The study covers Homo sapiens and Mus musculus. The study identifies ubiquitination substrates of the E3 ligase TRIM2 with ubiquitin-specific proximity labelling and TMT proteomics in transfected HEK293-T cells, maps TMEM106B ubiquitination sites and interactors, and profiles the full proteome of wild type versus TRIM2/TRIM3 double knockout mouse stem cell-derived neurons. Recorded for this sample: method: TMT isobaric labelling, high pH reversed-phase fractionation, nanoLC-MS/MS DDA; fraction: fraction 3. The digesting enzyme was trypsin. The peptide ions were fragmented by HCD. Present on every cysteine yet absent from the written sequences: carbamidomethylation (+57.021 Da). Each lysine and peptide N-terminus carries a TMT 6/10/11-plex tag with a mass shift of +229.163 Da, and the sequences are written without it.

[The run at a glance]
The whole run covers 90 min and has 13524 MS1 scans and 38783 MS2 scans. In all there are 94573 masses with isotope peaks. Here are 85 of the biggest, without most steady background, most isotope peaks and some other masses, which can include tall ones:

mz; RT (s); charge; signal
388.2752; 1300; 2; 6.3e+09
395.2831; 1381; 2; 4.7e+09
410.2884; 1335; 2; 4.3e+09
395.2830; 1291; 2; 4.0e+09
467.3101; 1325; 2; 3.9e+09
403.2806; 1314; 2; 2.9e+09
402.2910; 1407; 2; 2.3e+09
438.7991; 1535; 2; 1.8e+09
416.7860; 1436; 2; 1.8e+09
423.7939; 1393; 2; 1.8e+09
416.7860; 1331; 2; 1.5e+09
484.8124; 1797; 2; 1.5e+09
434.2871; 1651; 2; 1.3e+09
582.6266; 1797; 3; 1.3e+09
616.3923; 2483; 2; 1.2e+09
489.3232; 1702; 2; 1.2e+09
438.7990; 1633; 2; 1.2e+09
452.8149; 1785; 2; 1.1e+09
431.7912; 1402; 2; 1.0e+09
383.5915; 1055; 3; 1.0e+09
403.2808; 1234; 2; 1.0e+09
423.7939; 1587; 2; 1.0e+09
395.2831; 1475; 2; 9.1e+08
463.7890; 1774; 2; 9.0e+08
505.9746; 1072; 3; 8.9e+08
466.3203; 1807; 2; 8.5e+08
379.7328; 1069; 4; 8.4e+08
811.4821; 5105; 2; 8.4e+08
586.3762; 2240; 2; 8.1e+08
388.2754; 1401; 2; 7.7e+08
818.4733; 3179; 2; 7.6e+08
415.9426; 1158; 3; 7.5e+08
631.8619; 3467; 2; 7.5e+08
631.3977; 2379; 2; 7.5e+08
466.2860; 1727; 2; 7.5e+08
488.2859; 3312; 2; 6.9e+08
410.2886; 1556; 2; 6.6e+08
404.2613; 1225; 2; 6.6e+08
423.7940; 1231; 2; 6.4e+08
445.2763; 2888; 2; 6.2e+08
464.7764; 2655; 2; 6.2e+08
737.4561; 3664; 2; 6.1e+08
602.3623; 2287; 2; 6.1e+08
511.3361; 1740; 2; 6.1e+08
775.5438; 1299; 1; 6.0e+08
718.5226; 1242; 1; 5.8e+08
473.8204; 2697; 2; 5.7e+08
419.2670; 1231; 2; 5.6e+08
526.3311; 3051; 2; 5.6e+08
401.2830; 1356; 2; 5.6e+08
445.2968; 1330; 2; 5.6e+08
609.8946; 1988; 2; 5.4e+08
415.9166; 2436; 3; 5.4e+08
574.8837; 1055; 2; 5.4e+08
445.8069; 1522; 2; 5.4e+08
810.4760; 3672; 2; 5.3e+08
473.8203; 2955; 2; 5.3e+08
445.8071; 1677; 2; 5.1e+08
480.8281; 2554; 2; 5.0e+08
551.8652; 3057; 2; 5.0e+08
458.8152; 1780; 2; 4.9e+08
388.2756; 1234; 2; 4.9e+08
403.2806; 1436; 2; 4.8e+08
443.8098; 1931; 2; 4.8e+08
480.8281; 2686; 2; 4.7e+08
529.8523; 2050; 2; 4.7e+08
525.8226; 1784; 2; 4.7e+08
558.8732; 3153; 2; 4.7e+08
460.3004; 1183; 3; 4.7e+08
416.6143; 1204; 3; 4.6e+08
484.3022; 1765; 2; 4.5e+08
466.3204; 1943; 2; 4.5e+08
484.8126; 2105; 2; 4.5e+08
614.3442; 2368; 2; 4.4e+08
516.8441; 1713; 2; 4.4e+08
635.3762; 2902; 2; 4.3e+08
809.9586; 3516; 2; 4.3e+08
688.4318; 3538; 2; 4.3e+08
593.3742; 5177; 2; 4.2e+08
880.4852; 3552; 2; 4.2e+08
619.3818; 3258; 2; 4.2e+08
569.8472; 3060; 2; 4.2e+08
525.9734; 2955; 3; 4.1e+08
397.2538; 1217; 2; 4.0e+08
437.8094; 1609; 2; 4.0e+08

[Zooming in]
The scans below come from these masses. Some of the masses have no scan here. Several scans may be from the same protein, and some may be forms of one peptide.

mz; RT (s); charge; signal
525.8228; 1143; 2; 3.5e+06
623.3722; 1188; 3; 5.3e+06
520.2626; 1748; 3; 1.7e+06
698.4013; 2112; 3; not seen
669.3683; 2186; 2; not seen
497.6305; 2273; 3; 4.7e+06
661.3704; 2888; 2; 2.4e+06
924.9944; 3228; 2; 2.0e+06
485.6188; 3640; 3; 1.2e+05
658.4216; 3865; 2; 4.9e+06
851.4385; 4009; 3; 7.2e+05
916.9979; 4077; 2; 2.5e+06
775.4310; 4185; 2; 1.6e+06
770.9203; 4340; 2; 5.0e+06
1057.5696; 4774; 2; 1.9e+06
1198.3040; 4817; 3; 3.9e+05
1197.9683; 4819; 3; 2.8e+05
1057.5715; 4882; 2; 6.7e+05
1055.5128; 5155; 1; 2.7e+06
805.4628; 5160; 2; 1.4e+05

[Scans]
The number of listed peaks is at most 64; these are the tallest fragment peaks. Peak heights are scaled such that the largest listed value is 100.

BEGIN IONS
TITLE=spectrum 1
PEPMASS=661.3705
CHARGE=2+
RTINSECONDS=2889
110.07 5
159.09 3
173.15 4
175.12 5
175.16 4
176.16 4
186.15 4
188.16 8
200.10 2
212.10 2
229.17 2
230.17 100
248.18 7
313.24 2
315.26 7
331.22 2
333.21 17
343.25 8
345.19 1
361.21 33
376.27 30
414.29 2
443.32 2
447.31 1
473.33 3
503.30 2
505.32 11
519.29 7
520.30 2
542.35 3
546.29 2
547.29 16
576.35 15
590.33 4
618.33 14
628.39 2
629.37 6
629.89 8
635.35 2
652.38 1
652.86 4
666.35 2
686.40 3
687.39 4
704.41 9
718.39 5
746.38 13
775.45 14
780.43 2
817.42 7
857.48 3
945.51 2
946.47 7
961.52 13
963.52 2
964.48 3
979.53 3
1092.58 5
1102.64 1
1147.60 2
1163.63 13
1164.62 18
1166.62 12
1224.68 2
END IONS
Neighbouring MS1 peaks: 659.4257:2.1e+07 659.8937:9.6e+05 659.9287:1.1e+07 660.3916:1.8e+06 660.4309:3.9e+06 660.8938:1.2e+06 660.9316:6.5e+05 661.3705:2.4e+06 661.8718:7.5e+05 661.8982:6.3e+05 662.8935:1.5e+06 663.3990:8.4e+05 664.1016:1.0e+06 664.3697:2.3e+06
Candidates, best first:
- MWAQAEK (confident)
Protein: Protein phosphatase 1 regulatory subunit 16A (Ppp1r16a, Q923M0)
Assignments: y1 = 376.27, y2 = 505.32, y3 = 576.35, y4 = 704.41, y5 = 775.45, y6 = 961.52, b1 = 361.21, b2 = 547.29, b3 = 618.33, b4 = 746.38, b5 = 817.42, b6 = 946.47, y4-H2O = 686.40, y4-NH3 = 687.39, a1 = 333.21, a2 = 519.29, a3 = 590.33, a4 = 718.39, precursor-NH3²⁺ = 652.86, int(AQ) = 200.10, imm W = 159.09, tag ion = 230.17

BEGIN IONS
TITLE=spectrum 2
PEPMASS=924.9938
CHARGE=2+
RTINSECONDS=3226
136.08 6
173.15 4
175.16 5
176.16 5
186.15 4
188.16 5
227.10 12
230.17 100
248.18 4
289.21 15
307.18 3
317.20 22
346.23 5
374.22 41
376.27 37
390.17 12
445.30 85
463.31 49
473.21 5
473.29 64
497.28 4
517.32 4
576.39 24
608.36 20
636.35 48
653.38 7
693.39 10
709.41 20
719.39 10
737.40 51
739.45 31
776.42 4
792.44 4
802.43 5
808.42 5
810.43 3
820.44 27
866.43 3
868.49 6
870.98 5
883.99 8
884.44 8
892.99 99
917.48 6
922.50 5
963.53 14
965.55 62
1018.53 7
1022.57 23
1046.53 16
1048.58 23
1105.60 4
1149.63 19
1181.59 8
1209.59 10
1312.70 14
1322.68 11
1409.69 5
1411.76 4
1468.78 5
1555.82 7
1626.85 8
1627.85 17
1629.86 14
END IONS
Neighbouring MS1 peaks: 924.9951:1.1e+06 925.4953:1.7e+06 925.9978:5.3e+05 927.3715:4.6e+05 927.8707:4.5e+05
Candidates, best first:
- SGVYTM[Oxidation]PEYLSK (confident)
Protein: Sodium/myo-inositol cotransporter (Slc5a3, Q9JKZ2)
Assignments: y1 = 376.27, y2 = 463.31, y3 = 576.39, y4 = 739.45, y5 = 868.49, y6 = 965.55, b1 = 317.20, b2 = 374.22, b3 = 473.29, b4 = 636.35, b5 = 737.40, b6 = 884.44, y7-CH4SO = 1048.58, y8-CH4SO = 1149.63, y9-CH4SO = 1312.70, y10-CH4SO = 1411.76, y11-CH4SO = 1468.78, b5-H2O = 719.39, b6-CH4SO = 820.44, b6-H2O = 866.43, b8-CH4SO = 1046.53, b9-CH4SO = 1209.59, b10-CH4SO = 1322.68, a1 = 289.21, a2 = 346.23, a3 = 445.30, a4 = 608.36, a5 = 709.41, precursor-CH4SO²⁺ = 892.99, int(PE) = 227.10, int(PEY) = 390.17, imm Y = 136.08, tag ion = 230.17

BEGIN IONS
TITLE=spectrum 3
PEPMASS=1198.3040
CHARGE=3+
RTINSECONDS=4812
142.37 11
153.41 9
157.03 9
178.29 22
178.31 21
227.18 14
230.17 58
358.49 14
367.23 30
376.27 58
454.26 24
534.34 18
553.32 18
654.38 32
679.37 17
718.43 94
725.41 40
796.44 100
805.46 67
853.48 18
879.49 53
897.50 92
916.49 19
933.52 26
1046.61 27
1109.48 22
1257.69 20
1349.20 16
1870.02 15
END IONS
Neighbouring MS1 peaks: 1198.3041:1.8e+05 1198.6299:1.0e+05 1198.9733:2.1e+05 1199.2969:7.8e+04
Candidates, best first:
- HSVTAATPPPSPTSGESGDLLSNLLQSPSSAK with an M+1 precursor (fairly confident)
Protein: Exportin-6 (Xpo6, Q924Z6)
Assignments: y1 = 376.27, y3 = 534.34, y5 = 718.43, y6 = 805.46, y7 = 933.52, y8 = 1046.61, b1 = 367.23, b2 = 454.26, b3 = 553.32, b4 = 654.38, b5 = 725.41, b6 = 796.44, b7 = 897.50, y7-NH3 = 916.49, b7-H2O = 879.49, b11-H2O = 1257.69, int(LL) = 227.18, tag ion = 230.17

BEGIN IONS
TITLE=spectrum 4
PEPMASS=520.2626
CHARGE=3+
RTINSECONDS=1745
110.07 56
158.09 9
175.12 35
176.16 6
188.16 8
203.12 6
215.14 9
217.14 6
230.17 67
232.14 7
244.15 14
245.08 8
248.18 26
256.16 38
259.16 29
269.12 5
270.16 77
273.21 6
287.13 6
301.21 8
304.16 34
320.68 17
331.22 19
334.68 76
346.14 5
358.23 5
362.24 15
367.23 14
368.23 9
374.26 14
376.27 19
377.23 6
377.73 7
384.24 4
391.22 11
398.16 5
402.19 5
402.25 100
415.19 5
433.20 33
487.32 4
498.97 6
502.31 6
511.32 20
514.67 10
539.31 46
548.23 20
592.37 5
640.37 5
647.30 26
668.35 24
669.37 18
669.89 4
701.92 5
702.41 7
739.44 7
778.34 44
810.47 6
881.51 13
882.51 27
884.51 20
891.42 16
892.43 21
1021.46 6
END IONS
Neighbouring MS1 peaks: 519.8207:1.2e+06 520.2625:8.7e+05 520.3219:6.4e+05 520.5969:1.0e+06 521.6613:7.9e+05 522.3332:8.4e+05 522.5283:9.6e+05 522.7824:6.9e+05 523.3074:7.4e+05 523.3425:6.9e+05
Candidates, best first:
- TAHEIMVDEER (confident)
Protein: Large ribosomal subunit protein uL1m (Mrpl1, Q99N96)
Assignments: y1 = 175.12, y2 = 304.16, y3 = 433.20, y4 = 548.23, y5 = 647.30, y6 = 778.34, y7 = 891.42, b1 = 331.22, b2 = 402.25, b3 = 539.31, b3²⁺ = 270.16, b4 = 668.35, b4²⁺ = 334.68, b5²⁺ = 391.22, y1-NH3 = 158.09, y2-NH3 = 287.13, y3-H2O = 415.19, b2-H2O = 384.24, a2 = 374.26, a3 = 511.32, a4 = 640.37, int(DE) = 245.08, int(MVD) = 346.14, imm H = 110.07, tag ion = 230.17

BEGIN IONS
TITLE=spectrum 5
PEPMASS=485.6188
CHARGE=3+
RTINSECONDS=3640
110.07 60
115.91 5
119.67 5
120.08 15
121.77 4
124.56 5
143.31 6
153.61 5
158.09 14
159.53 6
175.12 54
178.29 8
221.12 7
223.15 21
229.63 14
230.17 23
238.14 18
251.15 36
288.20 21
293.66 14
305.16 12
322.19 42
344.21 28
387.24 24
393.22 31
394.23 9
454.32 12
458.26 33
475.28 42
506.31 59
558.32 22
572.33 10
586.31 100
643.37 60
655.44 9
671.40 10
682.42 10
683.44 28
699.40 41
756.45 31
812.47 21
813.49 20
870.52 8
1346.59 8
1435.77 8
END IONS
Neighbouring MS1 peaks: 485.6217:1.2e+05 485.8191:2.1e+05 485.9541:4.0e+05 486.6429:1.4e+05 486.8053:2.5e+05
Candidates, best first:
- NNQLLHLAFR (confident)
Protein: Protein rogdi homolog (Rogdi, Q3TDK6)
Assignments: y1 = 175.12, y2 = 322.19, y3 = 393.22, y4 = 506.31, y5 = 643.37, y6 = 756.45, b1 = 344.21, b2 = 458.26, b3 = 586.31, b4 = 699.40, b5 = 812.47, y1-NH3 = 158.09, y2-NH3 = 305.16, a3 = 558.32, a4 = 671.40, int(LH-CO) = 223.15, int(LH) = 251.15, imm H = 110.07, imm F = 120.08, tag ion = 230.17

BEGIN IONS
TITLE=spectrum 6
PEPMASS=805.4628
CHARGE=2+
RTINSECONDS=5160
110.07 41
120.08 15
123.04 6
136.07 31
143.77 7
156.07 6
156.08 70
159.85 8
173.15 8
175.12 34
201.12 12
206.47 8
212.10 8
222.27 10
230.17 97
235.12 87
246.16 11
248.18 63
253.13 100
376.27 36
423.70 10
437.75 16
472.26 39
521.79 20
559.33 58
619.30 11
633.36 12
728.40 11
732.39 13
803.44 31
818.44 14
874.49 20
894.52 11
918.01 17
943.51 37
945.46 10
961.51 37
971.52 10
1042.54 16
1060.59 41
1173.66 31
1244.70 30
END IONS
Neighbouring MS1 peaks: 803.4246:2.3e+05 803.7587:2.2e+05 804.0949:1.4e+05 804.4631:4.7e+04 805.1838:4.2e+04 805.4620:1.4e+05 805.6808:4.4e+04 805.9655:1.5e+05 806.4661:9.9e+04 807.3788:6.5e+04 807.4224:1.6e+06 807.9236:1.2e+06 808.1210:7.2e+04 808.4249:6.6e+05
Candidates, best first:
- TVEPFASVIALPH (confident)
Protein: Large ribosomal subunit protein uL1m (Mrpl1, Q99N96)
Assignments: y1 = 156.08, y2 = 253.13, b3 = 559.33, b5 = 803.44, b6 = 874.49, b7 = 961.51, b8 = 1060.59, b9 = 1173.66, b10 = 1244.70, y2-H2O = 235.12, b7-H2O = 943.51, imm H = 110.07, imm F = 120.08, tag ion = 230.17

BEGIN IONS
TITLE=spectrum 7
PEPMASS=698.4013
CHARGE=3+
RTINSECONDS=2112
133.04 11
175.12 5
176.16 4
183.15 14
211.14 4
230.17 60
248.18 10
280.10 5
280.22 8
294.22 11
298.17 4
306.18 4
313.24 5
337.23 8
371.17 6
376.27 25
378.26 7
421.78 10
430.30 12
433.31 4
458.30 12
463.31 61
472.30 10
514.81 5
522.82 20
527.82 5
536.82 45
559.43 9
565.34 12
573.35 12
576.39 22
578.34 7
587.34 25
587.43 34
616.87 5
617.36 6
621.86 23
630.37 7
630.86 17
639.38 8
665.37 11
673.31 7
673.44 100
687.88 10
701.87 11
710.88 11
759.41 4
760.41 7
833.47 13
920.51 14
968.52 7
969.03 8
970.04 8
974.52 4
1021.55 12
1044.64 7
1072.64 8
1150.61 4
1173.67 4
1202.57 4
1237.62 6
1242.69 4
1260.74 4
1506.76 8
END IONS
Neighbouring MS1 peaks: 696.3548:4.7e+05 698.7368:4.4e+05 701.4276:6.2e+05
Candidates, best first:
- KPASTETSCPLSK (confident)
Protein: Phosphatidylinositol 3,4,5-trisphosphate 5-phosphatase 2 (Inppl1, Q6P549)
Assignments: y1 = 376.27, y2 = 463.31, y3 = 576.39, y4 = 673.44, y4²⁺ = 337.23, y5 = 833.47, y6 = 920.51, y7 = 1021.55, y12 = 1506.76, b1 = 587.43, b1²⁺ = 294.22, b3²⁺ = 378.26, b4²⁺ = 421.78, b5²⁺ = 472.30, b6 = 1072.64, b6²⁺ = 536.82, b7²⁺ = 587.34, b8²⁺ = 630.86, b9²⁺ = 710.88, b10²⁺ = 759.41, b6-H2O²⁺ = 527.82, b7-H2O²⁺ = 578.34, b8-H2O²⁺ = 621.86, b9-H2O²⁺ = 701.87, a1 = 559.43, a6 = 1044.64, int(PL-CO) = 183.15, int(PL) = 211.14, int(CPL) = 371.17, imm C(cam) = 133.04, tag ion = 230.17

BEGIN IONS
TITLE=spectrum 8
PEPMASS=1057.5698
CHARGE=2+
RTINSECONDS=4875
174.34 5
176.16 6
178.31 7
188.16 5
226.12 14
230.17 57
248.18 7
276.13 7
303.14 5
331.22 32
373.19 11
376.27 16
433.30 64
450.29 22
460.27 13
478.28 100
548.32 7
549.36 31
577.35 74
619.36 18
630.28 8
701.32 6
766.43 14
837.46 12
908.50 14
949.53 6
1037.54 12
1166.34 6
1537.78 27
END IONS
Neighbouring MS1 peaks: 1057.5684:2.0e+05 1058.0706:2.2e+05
Candidates, best first:
- TFVPQFQEAAFAN[Deamidated]GK (confident)
Protein: BRISC and BRCA1-A complex member 2 (Babam2, Q8K3W0)
Assignments: y1 = 376.27, y2 = 433.30, y3 = 548.32, y4 = 619.36, y5 = 766.43, y6 = 837.46, y7 = 908.50, y8 = 1037.54, y12 = 1537.78, b1 = 331.22, b2 = 478.28, b3 = 577.35, b6 = 949.53, b2-H2O = 460.27, a2 = 450.29, a3 = 549.36, int(PQ) = 226.12, int(QF) = 276.13, int(PQF) = 373.19, int(PQFQE) = 630.28, int(PQFQEA) = 701.32, tag ion = 230.17

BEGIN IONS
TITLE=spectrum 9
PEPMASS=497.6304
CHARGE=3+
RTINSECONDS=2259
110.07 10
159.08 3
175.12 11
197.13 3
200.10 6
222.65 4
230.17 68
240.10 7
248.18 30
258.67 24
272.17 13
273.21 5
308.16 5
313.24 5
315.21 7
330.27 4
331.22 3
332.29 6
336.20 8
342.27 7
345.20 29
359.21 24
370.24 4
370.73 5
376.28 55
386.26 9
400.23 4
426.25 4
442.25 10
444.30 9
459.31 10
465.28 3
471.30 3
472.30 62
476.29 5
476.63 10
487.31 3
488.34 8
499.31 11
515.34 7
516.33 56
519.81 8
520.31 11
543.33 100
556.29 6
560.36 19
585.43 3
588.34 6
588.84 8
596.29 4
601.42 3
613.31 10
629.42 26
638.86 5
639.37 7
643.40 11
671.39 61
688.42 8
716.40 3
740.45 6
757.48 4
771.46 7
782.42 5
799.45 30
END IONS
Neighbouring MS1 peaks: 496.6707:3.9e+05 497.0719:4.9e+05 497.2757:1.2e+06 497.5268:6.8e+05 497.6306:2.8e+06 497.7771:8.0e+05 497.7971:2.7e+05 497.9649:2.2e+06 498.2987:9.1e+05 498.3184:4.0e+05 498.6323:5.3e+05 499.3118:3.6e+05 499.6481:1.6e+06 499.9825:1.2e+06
Candidates, best first: unknown

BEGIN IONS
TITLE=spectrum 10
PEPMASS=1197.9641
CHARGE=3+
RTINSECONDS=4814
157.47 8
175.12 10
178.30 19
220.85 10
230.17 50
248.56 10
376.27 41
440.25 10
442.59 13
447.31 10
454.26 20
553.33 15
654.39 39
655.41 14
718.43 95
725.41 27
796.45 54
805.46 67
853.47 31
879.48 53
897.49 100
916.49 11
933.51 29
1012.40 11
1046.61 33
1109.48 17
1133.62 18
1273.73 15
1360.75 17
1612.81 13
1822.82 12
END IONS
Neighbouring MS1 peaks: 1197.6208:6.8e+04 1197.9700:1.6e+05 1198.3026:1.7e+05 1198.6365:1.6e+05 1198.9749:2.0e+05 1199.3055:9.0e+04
Candidates, best first:
- HSVTAATPPPSPTSGESGDLLSNLLQSPSSAK (fairly confident)
Protein: Exportin-6 (Xpo6, Q924Z6)
Assignments: y1 = 376.27, y2 = 447.31, y5 = 718.43, y6 = 805.46, y7 = 933.51, y8 = 1046.61, y10 = 1273.73, y11 = 1360.75, b2 = 454.26, b3 = 553.33, b5 = 725.41, b6 = 796.45, b7 = 897.49, y7-NH3 = 916.49, b7-H2O = 879.48, b7-H2O²⁺ = 440.25, tag ion = 230.17

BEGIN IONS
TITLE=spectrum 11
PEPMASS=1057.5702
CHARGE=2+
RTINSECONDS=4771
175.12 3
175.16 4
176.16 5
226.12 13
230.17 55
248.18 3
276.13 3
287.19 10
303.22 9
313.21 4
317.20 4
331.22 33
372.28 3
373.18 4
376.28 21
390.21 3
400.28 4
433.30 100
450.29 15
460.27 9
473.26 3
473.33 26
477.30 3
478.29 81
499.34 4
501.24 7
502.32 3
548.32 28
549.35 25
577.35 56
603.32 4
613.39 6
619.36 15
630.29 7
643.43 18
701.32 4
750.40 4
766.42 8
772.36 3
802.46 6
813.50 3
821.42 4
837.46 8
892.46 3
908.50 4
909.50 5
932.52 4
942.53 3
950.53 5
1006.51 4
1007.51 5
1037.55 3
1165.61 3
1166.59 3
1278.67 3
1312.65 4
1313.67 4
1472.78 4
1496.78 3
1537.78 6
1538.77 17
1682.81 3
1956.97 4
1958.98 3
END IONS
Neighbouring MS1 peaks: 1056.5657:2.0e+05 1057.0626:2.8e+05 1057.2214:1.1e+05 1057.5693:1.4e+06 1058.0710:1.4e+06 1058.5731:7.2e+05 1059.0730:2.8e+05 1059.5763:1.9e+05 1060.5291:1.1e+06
Same precursor as scan 8, but 2 min earlier. Shared peaks include that scan's y2, y3, y4, y5, y6, y7, y8 and y12.
Candidates, best first:
- TFVPQFQEAAFAN[Deamidated]GK (confident)
Protein: BRISC and BRCA1-A complex member 2 (Babam2, Q8K3W0)
Assignments: y1 = 376.28, y2 = 433.30, y3 = 548.32, y4 = 619.36, y5 = 766.42, y6 = 837.46, y7 = 908.50, y8 = 1037.55, y9 = 1165.61, y10 = 1312.65, y12 = 1537.78, y14²⁺ = 892.46, b1 = 331.22, b2 = 478.29, b3 = 577.35, b5 = 802.46, b2-H2O = 460.27, a1 = 303.22, a2 = 450.29, a3 = 549.35, int(PQ) = 226.12, int(QF) = 276.13, int(PQF) = 373.18, int(PQFQ) = 501.24, int(PQFQE) = 630.29, int(PQFQEA) = 701.32, tag ion = 230.17, y7 iso1 = 909.50

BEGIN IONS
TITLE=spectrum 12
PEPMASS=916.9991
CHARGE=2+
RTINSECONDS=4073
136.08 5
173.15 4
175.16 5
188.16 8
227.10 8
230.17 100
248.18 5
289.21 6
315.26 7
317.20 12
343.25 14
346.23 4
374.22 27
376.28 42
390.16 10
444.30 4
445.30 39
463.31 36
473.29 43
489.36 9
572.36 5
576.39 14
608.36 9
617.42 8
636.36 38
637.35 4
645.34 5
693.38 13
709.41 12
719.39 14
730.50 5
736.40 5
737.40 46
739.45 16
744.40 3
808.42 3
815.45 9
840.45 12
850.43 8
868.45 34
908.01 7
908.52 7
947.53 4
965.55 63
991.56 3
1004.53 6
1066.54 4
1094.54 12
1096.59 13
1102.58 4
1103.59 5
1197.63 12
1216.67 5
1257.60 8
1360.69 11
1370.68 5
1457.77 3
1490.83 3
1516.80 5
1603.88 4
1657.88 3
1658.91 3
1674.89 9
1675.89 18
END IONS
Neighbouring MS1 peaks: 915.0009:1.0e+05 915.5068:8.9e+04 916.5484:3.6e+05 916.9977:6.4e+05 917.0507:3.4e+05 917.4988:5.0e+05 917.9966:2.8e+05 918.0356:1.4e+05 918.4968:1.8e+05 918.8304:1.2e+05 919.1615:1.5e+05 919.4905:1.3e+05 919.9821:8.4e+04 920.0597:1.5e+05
Compared with scan 2, this peptide measures about 15.99 Da lighter. The peaks in common include scan 2's b3, b4, b5, y1, y2, y3, y4 and y6. Moved by the same mass: that scan's b6 to 868.45.
Candidates, best first:
- SGVYTMPEYLSK (confident)
Protein: Sodium/myo-inositol cotransporter (Slc5a3, Q9JKZ2)
Assignments: y1 = 376.28, y2 = 463.31, y3 = 576.39, y4 = 739.45, y6 = 965.55, y7 = 1096.59, y8 = 1197.63, y9 = 1360.69, y11 = 1516.80, b1 = 317.20, b2 = 374.22, b3 = 473.29, b4 = 636.36, b5 = 737.40, b6 = 868.45, b8 = 1094.54, b9 = 1257.60, b10 = 1370.68, y6-H2O = 947.53, b5-H2O = 719.39, b6-H2O = 850.43, a1 = 289.21, a2 = 346.23, a3 = 445.30, a4 = 608.36, a5 = 709.41, a6 = 840.45, a8 = 1066.54, int(PE) = 227.10, int(PEY) = 390.16, imm Y = 136.08, tag ion = 230.17

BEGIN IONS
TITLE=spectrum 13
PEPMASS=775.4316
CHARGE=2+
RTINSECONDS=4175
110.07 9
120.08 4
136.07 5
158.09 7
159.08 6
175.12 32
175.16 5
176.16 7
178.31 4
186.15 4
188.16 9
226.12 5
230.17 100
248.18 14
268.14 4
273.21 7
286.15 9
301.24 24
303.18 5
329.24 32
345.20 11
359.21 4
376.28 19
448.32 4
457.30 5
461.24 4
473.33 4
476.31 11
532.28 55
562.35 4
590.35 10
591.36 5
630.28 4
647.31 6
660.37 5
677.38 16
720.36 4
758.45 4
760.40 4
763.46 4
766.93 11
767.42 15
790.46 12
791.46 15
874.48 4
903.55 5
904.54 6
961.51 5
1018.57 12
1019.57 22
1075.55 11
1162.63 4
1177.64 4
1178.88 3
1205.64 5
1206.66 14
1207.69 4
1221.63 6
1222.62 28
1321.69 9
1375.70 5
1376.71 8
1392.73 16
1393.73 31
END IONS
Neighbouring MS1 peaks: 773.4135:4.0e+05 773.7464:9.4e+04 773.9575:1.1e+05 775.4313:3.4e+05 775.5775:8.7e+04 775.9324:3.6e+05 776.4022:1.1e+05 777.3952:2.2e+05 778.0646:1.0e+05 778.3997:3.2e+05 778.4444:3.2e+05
Candidates, best first:
- VFNSIIDASAQR (confident)
Protein: Exportin-6 (Xpo6, Q924Z6)
Assignments: y1 = 175.12, y2 = 303.18, y4 = 461.24, y5 = 532.28, y6 = 647.31, y7 = 760.40, y11 = 1221.63, b1 = 329.24, b2 = 476.31, b3 = 590.35, b4 = 677.38, b5 = 790.46, b6 = 903.55, b7 = 1018.57, y1-NH3 = 158.09, y2-NH3 = 286.15, y6-NH3 = 630.28, a1 = 301.24, a3 = 562.35, precursor-NH3²⁺ = 766.93, imm F = 120.08, tag ion = 230.17

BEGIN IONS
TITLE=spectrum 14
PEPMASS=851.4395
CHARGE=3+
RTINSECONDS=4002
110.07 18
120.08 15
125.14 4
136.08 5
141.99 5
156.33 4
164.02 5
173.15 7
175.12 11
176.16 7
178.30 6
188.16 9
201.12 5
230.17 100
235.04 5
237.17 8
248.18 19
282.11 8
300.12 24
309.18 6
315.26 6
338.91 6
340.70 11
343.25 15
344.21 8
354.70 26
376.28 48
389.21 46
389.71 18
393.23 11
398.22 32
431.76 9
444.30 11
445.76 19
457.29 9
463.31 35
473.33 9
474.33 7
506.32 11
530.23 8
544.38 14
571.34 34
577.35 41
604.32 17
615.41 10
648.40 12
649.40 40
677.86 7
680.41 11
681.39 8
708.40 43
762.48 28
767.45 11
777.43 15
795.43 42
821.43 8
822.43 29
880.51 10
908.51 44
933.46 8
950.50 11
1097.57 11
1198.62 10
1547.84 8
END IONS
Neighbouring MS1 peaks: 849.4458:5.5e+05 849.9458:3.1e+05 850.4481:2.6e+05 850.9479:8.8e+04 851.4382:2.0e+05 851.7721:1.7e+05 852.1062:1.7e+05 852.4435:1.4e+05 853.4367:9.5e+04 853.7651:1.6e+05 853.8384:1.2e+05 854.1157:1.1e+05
Candidates, best first:
- NLNHSLPSDFTFQNMNSK (confident)
Protein: Serine/threonine-protein kinase 38 (Stk38, Q91VJ4)
Assignments: y1 = 376.28, y2 = 463.31, y3 = 577.35, y5 = 822.43, y6 = 950.50, y7 = 1097.57, y8 = 1198.62, b1 = 344.21, b2 = 457.29, b3 = 571.34, b4 = 708.40, b4²⁺ = 354.70, b5 = 795.43, b5²⁺ = 398.22, b6 = 908.51, b9²⁺ = 604.32, b10²⁺ = 677.86, y6-NH3 = 933.46, b5-H2O = 777.43, b5-H2O²⁺ = 389.21, b5-NH3²⁺ = 389.71, b6-H2O²⁺ = 445.76, a4 = 680.41, int(SL) = 201.12, int(PSD-H2O) = 282.11, int(PSD) = 300.12, imm H = 110.07, imm F = 120.08, tag ion = 230.17

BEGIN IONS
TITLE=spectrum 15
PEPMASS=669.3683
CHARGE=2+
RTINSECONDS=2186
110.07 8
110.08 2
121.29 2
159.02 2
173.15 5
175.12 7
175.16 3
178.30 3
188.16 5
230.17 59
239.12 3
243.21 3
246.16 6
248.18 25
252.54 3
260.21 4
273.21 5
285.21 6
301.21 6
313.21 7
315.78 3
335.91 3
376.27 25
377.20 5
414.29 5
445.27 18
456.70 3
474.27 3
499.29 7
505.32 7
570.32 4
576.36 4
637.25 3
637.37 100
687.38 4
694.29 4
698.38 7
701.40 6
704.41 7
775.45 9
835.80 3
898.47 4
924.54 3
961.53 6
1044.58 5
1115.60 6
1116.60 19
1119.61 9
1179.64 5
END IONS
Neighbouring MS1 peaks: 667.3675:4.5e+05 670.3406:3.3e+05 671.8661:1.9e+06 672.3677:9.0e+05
Compared with scan 1, the neutral mass is about 16.00 Da heavier. Shared peaks include that scan's y1, y2, y3, y4, y5 and y6. Moved by the same mass: scan 1's b1 to 377.20.
Candidates, best first:
- M[Oxidation]WAQAEK (fairly confident)
Protein: Protein phosphatase 1 regulatory subunit 16A (Ppp1r16a, Q923M0)
Assignments: y1 = 376.27, y2 = 505.32, y3 = 576.36, y4 = 704.41, y5 = 775.45, y6 = 961.53, b1 = 377.20, y4-NH3 = 687.38, b2-CH4SO = 499.29, b3-CH4SO = 570.32, b4-CH4SO = 698.38, b6-CH4SO = 898.47, precursor-CH4SO²⁺ = 637.37, tag ion = 230.17

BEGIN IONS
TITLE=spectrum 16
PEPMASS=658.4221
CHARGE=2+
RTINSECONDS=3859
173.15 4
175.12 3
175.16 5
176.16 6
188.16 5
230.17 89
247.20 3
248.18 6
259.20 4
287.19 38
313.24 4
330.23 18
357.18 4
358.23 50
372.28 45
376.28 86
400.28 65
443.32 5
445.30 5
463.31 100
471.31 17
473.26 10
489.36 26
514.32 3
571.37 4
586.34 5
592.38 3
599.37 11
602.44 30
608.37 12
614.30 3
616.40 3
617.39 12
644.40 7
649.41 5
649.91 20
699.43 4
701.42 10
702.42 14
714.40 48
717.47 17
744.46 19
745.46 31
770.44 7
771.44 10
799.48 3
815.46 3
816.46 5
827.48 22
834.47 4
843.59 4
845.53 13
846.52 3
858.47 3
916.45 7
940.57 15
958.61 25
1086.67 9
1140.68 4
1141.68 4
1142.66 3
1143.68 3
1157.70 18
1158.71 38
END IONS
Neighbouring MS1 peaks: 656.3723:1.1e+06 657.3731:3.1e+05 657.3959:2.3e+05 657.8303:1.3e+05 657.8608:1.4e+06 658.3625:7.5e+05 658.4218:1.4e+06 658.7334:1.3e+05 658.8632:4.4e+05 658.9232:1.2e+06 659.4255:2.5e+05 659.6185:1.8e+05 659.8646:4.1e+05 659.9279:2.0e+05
Candidates, best first:
- QLQDILK (confident)
Protein: Protein rogdi homolog (Rogdi, Q3TDK6)
Assignments: y1 = 376.28, y2 = 489.36, y3 = 602.44, y4 = 717.47, y5 = 845.53, y6 = 958.61, b1 = 358.23, b2 = 471.31, b3 = 599.37, b4 = 714.40, b5 = 827.48, b6 = 940.57, a1 = 330.23, a2 = 443.32, a5 = 799.48, precursor-H2O²⁺ = 649.41, precursor-NH3²⁺ = 649.91, int(LQD) = 357.18, tag ion = 230.17

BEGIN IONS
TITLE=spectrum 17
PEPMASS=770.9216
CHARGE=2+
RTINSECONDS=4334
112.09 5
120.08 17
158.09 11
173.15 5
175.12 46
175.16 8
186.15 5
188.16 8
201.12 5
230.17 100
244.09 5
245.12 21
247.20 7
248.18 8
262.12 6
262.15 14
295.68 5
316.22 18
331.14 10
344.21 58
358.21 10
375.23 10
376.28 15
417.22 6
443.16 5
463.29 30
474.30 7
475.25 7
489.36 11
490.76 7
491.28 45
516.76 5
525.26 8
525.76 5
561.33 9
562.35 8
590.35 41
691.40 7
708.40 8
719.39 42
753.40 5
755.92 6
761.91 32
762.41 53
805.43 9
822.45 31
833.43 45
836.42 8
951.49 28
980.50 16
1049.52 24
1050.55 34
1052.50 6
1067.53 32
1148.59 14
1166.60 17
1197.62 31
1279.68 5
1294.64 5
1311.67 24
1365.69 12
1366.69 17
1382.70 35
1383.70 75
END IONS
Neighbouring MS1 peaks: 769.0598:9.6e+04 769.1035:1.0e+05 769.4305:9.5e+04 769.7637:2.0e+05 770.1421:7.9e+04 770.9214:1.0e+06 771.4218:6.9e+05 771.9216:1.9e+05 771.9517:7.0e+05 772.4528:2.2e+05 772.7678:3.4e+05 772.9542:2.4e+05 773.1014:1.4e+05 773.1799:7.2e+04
Candidates, best first:
- NFVENFSVISR (confident)
Protein: Elongator complex protein 2 (Elp2, Q91WG4)
Assignments: y1 = 175.12, y2 = 262.15, y3 = 375.23, y4 = 474.30, y5 = 561.33, y6 = 708.40, y7 = 822.45, y8 = 951.49, y9 = 1050.55, y10 = 1197.62, b1 = 344.21, b2 = 491.28, b3 = 590.35, b4 = 719.39, b5 = 833.43, b6 = 980.50, b7 = 1067.53, b8 = 1166.60, b9 = 1279.68, y1-NH3 = 158.09, y2-NH3 = 245.12, y3-NH3 = 358.21, y7-NH3 = 805.43, b7-H2O = 1049.52, b8-H2O = 1148.59, a1 = 316.22, a2 = 463.29, a3 = 562.35, a4 = 691.40, precursor-H2O²⁺ = 761.91, precursor-NH3²⁺ = 762.41, int(IS) = 201.12, int(EN) = 244.09, int(NF) = 262.12, imm R-NH3 = 112.09, imm F = 120.08, tag ion = 230.17

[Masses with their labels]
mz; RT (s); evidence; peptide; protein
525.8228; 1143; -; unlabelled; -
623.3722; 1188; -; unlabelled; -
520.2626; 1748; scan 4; TAHEIMVDEER; Mrpl1
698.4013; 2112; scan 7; KPASTETSCPLSK; Inppl1
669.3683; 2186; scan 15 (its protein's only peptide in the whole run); M[Oxidation]WAQAEK; Ppp1r16a (rests on one peptide)
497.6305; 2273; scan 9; unlabelled; -
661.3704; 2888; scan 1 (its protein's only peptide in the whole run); MWAQAEK; Ppp1r16a (rests on one peptide)
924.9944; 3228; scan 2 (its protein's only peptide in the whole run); SGVYTM[Oxidation]PEYLSK; Slc5a3 (rests on one peptide)
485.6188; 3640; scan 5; NNQLLHLAFR; Rogdi
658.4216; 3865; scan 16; QLQDILK; Rogdi
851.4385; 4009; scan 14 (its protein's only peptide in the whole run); NLNHSLPSDFTFQNMNSK; Stk38 (rests on one peptide)
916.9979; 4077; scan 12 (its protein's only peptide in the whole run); SGVYTMPEYLSK; Slc5a3 (rests on one peptide)
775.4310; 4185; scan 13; VFNSIIDASAQR; Xpo6
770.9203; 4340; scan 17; NFVENFSVISR; Elp2
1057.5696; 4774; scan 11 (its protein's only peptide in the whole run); TFVPQFQEAAFAN[Deamidated]GK; Babam2 (rests on one peptide)
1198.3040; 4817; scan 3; HSVTAATPPPSPTSGESGDLLSNLLQSPSSAK with an M+1 precursor; Xpo6
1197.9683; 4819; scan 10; HSVTAATPPPSPTSGESGDLLSNLLQSPSSAK; Xpo6
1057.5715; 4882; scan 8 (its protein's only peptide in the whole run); TFVPQFQEAAFAN[Deamidated]GK; Babam2 (rests on one peptide)
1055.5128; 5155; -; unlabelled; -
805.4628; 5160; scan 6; TVEPFASVIALPH; Mrpl1

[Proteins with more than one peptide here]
- Scans 3, 10 and 13: 2 peptides of Exportin-6 (Xpo6, Q924Z6). These scans cover residues 198-229 and 702-713 of its 1125 residues.
- Scans 4 and 6: 2 peptides of Large ribosomal subunit protein uL1m (Mrpl1, Q99N96). These scans cover residues 141-153 and 244-254 of its 336 residues.
- Scans 5 and 16: 2 peptides of Protein rogdi homolog (Rogdi, Q3TDK6). These scans cover residues 33-39 and 94-103 of its 287 residues.